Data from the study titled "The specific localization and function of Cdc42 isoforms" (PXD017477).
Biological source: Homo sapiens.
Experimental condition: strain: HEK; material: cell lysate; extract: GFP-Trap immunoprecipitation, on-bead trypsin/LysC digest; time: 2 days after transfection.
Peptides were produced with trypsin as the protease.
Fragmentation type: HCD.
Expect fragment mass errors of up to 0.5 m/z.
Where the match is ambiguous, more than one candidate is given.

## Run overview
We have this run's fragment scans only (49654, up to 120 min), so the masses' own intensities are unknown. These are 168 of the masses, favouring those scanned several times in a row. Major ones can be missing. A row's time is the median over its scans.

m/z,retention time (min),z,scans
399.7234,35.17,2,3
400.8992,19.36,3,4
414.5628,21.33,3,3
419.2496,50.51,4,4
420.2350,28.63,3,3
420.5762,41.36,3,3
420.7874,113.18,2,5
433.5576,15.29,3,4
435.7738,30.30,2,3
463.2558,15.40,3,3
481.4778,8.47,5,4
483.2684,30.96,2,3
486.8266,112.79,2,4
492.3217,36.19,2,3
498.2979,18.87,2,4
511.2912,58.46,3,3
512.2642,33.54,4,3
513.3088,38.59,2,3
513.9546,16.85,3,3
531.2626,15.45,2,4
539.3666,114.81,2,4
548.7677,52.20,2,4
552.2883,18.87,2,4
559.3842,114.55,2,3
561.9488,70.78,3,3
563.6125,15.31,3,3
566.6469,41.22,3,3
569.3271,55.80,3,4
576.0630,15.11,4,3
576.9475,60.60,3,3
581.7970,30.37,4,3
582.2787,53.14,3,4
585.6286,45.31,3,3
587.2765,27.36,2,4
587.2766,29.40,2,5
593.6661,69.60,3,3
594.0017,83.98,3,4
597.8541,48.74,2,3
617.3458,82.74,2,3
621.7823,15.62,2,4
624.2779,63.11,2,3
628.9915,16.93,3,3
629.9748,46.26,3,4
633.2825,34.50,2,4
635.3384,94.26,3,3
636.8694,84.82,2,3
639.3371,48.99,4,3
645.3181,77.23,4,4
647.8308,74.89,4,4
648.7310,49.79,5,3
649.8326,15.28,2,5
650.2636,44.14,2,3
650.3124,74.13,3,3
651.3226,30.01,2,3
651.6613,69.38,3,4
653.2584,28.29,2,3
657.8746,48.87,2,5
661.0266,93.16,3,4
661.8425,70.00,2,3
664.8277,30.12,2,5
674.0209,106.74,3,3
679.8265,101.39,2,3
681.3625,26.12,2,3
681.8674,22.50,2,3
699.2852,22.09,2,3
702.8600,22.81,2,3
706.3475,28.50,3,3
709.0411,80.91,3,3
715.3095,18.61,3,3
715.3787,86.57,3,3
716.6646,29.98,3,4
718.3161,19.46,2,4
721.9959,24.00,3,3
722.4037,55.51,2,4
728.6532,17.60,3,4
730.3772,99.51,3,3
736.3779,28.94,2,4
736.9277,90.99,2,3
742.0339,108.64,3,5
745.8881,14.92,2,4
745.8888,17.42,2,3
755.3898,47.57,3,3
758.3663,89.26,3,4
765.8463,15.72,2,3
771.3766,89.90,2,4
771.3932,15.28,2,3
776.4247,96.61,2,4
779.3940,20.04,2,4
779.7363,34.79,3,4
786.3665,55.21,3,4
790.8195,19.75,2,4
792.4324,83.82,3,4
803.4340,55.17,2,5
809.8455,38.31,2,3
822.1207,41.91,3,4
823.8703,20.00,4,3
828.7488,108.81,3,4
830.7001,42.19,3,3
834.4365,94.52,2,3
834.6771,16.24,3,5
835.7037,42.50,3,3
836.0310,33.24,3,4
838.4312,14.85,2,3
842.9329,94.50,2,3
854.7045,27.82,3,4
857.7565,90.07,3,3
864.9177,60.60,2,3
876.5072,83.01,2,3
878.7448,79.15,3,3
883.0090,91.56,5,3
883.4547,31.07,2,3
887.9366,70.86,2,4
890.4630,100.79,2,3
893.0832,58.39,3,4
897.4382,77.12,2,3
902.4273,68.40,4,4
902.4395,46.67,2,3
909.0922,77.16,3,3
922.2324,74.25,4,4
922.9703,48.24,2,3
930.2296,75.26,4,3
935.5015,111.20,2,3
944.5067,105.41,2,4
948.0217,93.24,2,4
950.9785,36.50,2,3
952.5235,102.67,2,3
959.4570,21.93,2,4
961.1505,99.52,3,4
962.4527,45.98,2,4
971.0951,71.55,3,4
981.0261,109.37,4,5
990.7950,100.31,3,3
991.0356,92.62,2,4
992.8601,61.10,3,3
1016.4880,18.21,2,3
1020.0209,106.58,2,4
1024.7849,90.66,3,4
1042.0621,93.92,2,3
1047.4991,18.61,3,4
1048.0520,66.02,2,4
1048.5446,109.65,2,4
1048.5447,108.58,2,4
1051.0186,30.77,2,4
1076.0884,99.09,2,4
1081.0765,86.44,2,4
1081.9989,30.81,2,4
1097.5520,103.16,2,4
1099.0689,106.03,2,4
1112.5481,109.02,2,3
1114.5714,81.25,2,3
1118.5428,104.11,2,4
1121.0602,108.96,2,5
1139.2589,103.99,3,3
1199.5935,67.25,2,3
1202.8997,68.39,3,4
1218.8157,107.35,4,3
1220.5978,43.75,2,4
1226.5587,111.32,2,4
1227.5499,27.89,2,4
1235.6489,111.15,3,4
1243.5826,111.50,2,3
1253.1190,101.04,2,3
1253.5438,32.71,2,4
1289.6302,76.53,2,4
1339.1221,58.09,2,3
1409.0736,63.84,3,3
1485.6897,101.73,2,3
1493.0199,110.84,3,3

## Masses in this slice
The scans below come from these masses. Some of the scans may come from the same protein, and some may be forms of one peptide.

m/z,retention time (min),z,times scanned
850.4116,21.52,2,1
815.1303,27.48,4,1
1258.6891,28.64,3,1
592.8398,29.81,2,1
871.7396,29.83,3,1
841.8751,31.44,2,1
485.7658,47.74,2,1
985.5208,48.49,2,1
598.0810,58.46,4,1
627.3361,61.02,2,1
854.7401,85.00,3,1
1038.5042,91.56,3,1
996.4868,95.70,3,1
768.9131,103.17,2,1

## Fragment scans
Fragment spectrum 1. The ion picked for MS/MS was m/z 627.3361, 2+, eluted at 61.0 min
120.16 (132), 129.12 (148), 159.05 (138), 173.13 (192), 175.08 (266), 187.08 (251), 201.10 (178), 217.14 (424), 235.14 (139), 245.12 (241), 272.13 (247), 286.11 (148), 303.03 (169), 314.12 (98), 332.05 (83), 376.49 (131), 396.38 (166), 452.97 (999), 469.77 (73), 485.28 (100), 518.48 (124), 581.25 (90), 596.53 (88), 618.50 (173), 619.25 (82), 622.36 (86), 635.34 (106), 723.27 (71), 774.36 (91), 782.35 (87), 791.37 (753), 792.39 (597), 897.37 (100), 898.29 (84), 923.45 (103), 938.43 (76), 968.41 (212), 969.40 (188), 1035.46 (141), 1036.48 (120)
Possible identities: {"FSDLRELFAR": "very high"}
Fragment annotation:
  175.08 y(1)
  217.14 b(2)-18
  235.14 b(2)
  332.05 b(3)-18
  396.38 y(6)^2
  452.97 y(7)^2
  618.50 precursor-18^2
  619.25 b(5)
  635.34 y(5)
  774.36 y(6)-17
  791.37 y(6)

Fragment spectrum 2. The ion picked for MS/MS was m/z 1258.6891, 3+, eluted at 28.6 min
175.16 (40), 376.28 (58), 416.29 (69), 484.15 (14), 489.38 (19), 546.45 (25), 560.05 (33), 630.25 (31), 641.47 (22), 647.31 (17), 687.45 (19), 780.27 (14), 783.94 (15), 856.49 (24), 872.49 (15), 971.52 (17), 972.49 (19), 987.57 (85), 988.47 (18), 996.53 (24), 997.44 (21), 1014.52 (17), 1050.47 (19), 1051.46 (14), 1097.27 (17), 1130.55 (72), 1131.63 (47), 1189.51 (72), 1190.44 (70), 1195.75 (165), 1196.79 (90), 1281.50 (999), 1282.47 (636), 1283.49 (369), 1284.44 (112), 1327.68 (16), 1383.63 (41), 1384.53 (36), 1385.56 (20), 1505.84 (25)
Possible identities: {"LLLRVAPDQHTRLLPFAFYSLLSYFHEDAAIR with an M+1 precursor": "low"}
Fragment annotation:
  175.16 y(1)
  1130.55 y(19)^2
  1505.84 y(25)^2

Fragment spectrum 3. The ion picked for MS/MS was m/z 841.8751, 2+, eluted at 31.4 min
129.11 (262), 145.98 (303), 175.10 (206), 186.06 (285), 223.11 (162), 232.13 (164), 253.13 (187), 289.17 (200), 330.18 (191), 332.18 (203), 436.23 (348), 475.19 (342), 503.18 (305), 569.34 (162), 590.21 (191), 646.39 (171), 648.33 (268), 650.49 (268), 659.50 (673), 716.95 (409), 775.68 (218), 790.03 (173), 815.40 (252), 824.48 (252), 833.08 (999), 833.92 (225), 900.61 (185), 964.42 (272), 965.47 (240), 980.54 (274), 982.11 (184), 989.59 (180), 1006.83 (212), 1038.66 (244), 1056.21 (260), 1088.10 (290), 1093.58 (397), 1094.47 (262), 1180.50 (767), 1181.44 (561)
Possible identities: {"SYDHSENSDLVFGGR": "very high"}
Fragment annotation:
  175.10 y(1)
  223.11 a(2)
  232.13 y(2)
  289.17 y(3)
  436.23 y(4)
  475.19 a(4)
  503.18 b(4)
  590.21 b(5)
  648.33 y(6)
  650.49 y(12)-18^2
  659.50 y(12)^2
  716.95 y(13)^2
  833.08 precursor-18^2
  964.42 y(9)
  1093.58 y(10)
  1094.47 y(10) isotope
  1180.50 y(11)
  1181.44 y(11) isotope

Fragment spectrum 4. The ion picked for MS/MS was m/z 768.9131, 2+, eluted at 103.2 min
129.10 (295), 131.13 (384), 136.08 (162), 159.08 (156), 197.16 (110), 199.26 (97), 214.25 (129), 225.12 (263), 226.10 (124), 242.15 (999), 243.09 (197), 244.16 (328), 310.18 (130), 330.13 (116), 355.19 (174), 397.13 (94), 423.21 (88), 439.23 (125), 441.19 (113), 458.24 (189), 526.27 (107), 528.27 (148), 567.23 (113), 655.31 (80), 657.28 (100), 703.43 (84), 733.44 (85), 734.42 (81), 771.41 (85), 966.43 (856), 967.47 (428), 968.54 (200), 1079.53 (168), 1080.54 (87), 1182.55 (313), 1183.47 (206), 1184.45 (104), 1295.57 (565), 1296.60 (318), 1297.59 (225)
Possible identities: {"LQLCLPVLEMYSK": "high"}
Fragment annotation:
  129.10 y(1)-18
  136.08 Imm-Y
  214.25 a(2)
  225.12 b(2)-17
  242.15 b(2)
  355.19 b(3)
  397.13 y(3)
  441.19 b(4)-17
  458.24 b(4)
  528.27 y(4)
  657.28 y(5)
  703.43 y(12)-18^2
  966.43 y(8)
  967.47 y(8) isotope
  1079.53 y(9)
  1080.54 y(9) isotope
  1182.55 y(10)
  1183.47 y(10) isotope
  1295.57 y(11)
  1296.60 y(11) isotope

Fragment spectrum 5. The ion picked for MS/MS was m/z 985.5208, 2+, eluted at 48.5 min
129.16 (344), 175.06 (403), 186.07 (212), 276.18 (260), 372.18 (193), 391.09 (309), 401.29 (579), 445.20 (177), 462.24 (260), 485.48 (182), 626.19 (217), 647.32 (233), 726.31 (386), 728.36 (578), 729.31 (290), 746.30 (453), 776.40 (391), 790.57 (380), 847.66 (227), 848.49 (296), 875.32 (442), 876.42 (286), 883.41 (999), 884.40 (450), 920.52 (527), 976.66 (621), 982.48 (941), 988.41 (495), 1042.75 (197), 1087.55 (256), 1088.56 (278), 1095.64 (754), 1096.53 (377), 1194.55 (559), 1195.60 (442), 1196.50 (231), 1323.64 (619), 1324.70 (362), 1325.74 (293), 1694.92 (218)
Possible identities: {"FQDAGKEVIVHTEDIIR": "very high"}
Fragment annotation:
  175.06 y(1)
  276.18 b(2)
  391.09 b(3)
  401.29 y(3)
  445.20 b(4)-17
  462.24 b(4)
  647.32 b(6)
  726.31 y(12)^2
  728.36 y(6)-18 or b(13)^2
  746.30 y(6)
  776.40 b(7)
  790.57 y(14)^2
  875.32 b(8)
  876.42 b(8) isotope
  883.41 y(7)
  884.40 y(7) isotope
  976.66 precursor-18^2
  982.48 y(8)
  988.41 b(9)
  1087.55 b(10)
  1095.64 y(9)
  1096.53 y(9) isotope
  1194.55 y(10)
  1195.60 y(10) isotope
  1323.64 y(11)
  1324.70 y(11) isotope
  1694.92 y(15)

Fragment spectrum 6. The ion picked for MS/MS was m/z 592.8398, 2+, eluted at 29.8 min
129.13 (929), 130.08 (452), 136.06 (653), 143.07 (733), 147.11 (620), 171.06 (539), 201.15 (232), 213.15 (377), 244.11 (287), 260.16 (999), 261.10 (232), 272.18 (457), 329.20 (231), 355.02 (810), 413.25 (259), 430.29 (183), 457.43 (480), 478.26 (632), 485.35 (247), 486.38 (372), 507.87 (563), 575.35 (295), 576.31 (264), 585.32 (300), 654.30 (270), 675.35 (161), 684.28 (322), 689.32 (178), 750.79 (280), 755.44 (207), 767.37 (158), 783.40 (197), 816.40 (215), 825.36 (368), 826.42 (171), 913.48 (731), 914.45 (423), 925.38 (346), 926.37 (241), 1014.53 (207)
Possible identities: {"GITPCKPIDIK": "high"}
Fragment annotation:
  129.13 y(1)-18
  143.07 a(2)
  147.11 y(1)
  171.06 b(2)
  244.11 a(3)
  260.16 y(2)
  272.18 b(3)
  457.43 y(8)^2
  507.87 y(9)^2
  585.32 y(5)
  816.40 y(7)
  913.48 y(8)
  914.45 y(8) isotope
  925.38 b(9)
  926.37 b(9) isotope
  1014.53 y(9)

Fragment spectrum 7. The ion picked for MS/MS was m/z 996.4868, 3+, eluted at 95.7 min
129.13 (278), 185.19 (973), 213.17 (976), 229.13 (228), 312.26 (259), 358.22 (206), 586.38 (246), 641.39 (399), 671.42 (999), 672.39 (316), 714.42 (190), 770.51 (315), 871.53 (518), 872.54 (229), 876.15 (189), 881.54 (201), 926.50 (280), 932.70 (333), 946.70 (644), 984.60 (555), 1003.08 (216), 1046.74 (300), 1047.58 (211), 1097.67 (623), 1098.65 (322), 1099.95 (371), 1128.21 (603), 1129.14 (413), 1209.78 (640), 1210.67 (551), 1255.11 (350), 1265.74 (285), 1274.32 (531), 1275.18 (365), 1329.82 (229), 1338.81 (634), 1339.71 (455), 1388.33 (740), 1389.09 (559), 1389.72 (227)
Possible identities: {"LVVEEYYEVLDHCSSILNKYDDNVK": "high"}
Fragment annotation:
  129.13 y(1)-18
  185.19 a(2)
  213.17 b(2)
  229.13 y(2)-17
  312.26 b(3)
  876.15 y(15)^2
  881.54 y(7)
  932.70 y(16)^2
  1046.74 y(18)^2
  1128.21 y(19)^2
  1209.78 y(20)^2
  1274.32 y(21)^2
  1329.82 y(22)-18^2
  1338.81 y(22)^2
  1388.33 y(23)^2

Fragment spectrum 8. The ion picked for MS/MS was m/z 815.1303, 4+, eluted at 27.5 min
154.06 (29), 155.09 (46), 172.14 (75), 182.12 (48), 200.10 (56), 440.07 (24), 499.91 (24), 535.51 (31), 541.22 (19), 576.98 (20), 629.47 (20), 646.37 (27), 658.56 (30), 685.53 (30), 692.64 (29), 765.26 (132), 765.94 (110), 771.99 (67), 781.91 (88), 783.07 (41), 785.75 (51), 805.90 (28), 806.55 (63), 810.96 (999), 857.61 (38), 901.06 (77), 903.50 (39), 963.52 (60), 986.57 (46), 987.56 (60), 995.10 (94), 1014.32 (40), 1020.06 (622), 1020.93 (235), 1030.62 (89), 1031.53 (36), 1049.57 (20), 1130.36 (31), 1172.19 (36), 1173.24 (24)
Possible identities: not identified

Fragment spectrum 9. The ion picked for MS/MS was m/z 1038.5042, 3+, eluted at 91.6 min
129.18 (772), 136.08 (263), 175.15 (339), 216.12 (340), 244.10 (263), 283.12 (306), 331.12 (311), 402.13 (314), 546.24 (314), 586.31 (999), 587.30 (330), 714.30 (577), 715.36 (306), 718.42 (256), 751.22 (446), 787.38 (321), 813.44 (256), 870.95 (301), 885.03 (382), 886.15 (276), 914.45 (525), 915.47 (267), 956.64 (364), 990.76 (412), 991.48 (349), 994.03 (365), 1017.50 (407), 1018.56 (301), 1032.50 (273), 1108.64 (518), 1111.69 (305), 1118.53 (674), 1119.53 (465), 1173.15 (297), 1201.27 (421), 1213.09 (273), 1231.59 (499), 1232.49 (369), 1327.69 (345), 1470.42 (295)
Possible identities: {"SKDYEFMWNPHLGYILTCPSNLGTGLR with an M+1 precursor": "high"}
Fragment annotation:
  136.08 Imm-Y
  175.15 y(1)
  216.12 b(2)
  331.12 b(3)
  718.42 b(11)^2
  870.95 b(22)^3
  885.03 b(14)^2
  914.45 y(9)
  915.47 y(9) isotope
  956.64 y(18)^2
  1017.50 y(10)
  1018.56 y(10) isotope
  1032.50 precursor-18^3
  1118.53 y(11)
  1119.53 y(11) isotope
  1231.59 y(12)
  1232.49 y(12) isotope

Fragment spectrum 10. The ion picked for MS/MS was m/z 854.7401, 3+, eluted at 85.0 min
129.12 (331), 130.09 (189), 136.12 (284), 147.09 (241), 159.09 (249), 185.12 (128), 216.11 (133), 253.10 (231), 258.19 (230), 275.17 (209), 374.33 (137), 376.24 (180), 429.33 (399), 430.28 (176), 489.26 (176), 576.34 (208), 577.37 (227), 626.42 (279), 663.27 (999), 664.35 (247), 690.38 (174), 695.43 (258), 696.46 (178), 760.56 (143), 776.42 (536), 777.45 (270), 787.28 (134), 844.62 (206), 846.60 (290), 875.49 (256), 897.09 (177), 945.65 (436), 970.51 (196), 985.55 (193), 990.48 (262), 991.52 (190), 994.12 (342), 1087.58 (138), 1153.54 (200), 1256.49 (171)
Possible identities: {"FTSQLLDQGTSQCYDVLSSDVQK": "high"}
Fragment annotation:
  129.12 y(1)-18
  136.12 Imm-Y
  147.09 y(1)
  258.19 y(2)-17
  275.17 y(2)
  374.33 y(3)
  489.26 y(4)
  576.34 y(5)
  577.37 b(5) or y(10)^2
  663.27 y(6)
  664.35 y(6) isotope
  690.38 b(6)
  776.42 y(7)
  844.62 b(15)^2
  875.49 y(8)
  990.48 y(9) or b(9)
  994.12 b(18)^2
  1153.54 y(10)
  1256.49 y(11)

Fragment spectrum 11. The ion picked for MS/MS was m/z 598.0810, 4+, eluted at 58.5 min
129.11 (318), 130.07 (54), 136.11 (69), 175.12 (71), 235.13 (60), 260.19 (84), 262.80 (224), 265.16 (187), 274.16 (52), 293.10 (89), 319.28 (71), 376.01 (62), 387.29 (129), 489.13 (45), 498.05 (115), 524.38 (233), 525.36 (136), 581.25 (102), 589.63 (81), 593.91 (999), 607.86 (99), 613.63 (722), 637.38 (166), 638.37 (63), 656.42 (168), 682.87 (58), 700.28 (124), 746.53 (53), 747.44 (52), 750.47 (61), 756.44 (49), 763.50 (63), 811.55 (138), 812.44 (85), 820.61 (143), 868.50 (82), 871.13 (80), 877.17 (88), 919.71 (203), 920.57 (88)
Possible identities: {"EYMKPHVRPIMQELLHIVR": "very high"}
Fragment annotation:
  136.11 Imm-Y
  175.12 y(1)
  262.80 y(4)^2
  265.16 a(2)
  274.16 y(2)
  293.10 b(2)
  319.28 y(5)^2
  376.01 y(6)^2
  387.29 y(3)
  524.38 y(4)
  581.25 y(14)^3
  593.91 precursor-18^4
  613.63 y(15)^3
  637.38 y(5)
  638.37 y(5) isotope
  656.42 y(16)^3
  682.87 b(11)-18^2
  750.47 y(6)
  811.55 b(13)-18^2
  820.61 b(13)^2
  871.13 y(14)^2
  877.17 b(14)^2
  919.71 y(15)^2

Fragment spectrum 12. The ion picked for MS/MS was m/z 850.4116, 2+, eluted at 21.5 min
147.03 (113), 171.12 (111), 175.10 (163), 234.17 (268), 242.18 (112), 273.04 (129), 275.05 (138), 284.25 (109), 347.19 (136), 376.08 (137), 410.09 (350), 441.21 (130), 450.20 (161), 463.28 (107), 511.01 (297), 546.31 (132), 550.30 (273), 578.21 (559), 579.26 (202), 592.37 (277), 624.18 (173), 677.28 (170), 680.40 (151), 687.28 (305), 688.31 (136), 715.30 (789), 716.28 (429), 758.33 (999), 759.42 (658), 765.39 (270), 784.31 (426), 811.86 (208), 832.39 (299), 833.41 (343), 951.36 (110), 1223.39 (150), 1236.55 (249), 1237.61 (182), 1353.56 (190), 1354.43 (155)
Possible identities: {"AVLGHNEDDSSVEISK": "very high"}
Fragment annotation:
  147.03 y(1)
  171.12 b(2)
  234.17 y(2)
  284.25 b(3)
  347.19 y(3)
  450.20 a(5)
  592.37 b(6)
  677.28 b(13)^2
  680.40 y(12)^2
  765.39 y(14)^2
  951.36 b(9)
  1353.56 b(13)
  1354.43 b(13) isotope

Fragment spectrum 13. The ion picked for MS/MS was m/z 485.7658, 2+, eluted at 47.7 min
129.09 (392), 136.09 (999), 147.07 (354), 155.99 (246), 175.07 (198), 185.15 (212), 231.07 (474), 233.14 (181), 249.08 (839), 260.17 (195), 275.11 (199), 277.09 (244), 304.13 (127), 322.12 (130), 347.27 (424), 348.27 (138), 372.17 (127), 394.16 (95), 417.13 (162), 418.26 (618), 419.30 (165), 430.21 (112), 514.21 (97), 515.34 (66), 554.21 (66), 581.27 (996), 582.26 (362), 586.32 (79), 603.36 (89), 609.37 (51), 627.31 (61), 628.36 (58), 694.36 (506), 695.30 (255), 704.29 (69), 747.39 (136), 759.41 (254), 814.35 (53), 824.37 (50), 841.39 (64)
Possible identities: {"EFIYASLK": "very high"}
Fragment annotation:
  129.09 y(1)-18
  136.09 Imm-Y
  147.07 y(1)
  249.08 a(2)
  260.17 y(2)
  277.09 b(2)
  347.27 y(3)
  372.17 b(3)-18
  418.26 y(4)
  419.30 y(4) isotope
  581.27 y(5)
  582.26 y(5) isotope
  694.36 y(6)
  695.30 y(6) isotope
  824.37 b(7)
  841.39 y(7)

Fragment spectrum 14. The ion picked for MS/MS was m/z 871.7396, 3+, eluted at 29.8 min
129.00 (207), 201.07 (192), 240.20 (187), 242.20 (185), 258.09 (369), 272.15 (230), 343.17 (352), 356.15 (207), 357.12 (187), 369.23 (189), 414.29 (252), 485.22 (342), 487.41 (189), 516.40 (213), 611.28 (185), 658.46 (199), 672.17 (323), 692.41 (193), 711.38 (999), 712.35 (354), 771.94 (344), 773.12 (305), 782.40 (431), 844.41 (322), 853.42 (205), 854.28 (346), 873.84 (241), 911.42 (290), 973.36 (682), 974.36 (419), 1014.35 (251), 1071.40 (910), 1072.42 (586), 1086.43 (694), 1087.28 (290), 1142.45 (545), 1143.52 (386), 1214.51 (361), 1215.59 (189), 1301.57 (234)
Possible identities: {"RGEAASGSGAELQEQAGCEAPEAAAPR": "high"}
Fragment annotation:
  129.00 a(1)
  272.15 y(2)
  343.17 y(3) or b(3)
  356.15 y(7)^2
  414.29 y(4)
  485.22 y(5) or b(5)
  487.41 b(11)^2
  611.28 b(7)-18
  672.17 b(14)^2
  711.38 y(7)
  712.35 y(7) isotope
  771.94 b(16)^2
  782.40 y(8)
  844.41 b(10)
  911.42 y(9)
  973.36 b(11)
  974.36 b(11) isotope
  1014.35 y(10)
  1071.40 y(11)
  1072.42 y(11) isotope
  1086.43 b(12)
  1087.28 b(12) isotope
  1142.45 y(12)
  1143.52 y(12) isotope
  1214.51 b(13)
  1215.59 b(13) isotope

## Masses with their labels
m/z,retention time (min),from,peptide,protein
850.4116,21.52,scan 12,AVLGHNEDDSSVEISK,FANCA
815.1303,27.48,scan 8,unknown,-
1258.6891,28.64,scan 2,LLLRVAPDQHTRLLPFAFYSLLSYFHEDAAIR with an M+1 precursor (uncertain),"FANCA, if the peptide is right"
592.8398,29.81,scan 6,GITPCKPIDIK,GNPAT
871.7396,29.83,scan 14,RGEAASGSGAELQEQAGCEAPEAAAPR,FAM8A1
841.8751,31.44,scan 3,SYDHSENSDLVFGGR,FANCA
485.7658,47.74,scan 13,EFIYASLK,EXOC6
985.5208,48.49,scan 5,FQDAGKEVIVHTEDIIR,EXOC6
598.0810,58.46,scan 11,EYMKPHVRPIMQELLHIVR,IPO8
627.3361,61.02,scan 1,FSDLRELFAR,EXOC1
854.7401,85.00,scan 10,FTSQLLDQGTSQCYDVLSSDVQK,GNPAT
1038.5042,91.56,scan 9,SKDYEFMWNPHLGYILTCPSNLGTGLR with an M+1 precursor,CKB
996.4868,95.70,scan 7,LVVEEYYEVLDHCSSILNKYDDNVK,AIP
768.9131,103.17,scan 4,LQLCLPVLEMYSK,EXOC6

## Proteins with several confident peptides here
- Scans 3 and 12: 2 peptides of Fanconi anemia group A protein (FANCA, O15360). These scans cover residues 686-701 and 997-1011 of its 1455 residues. Scan 2 may belong here too.
- Scans 4, 5 and 13: 3 peptides of Exocyst complex component 6 (EXOC6, Q8TAG9). These scans cover residues 101-117, 132-144 and 494-501 of its 804 residues.
- Scans 6 and 10: 2 peptides of Dihydroxyacetone phosphate acyltransferase (GNPAT, O15228). These scans cover residues 62-72 and 607-629 of its 680 residues.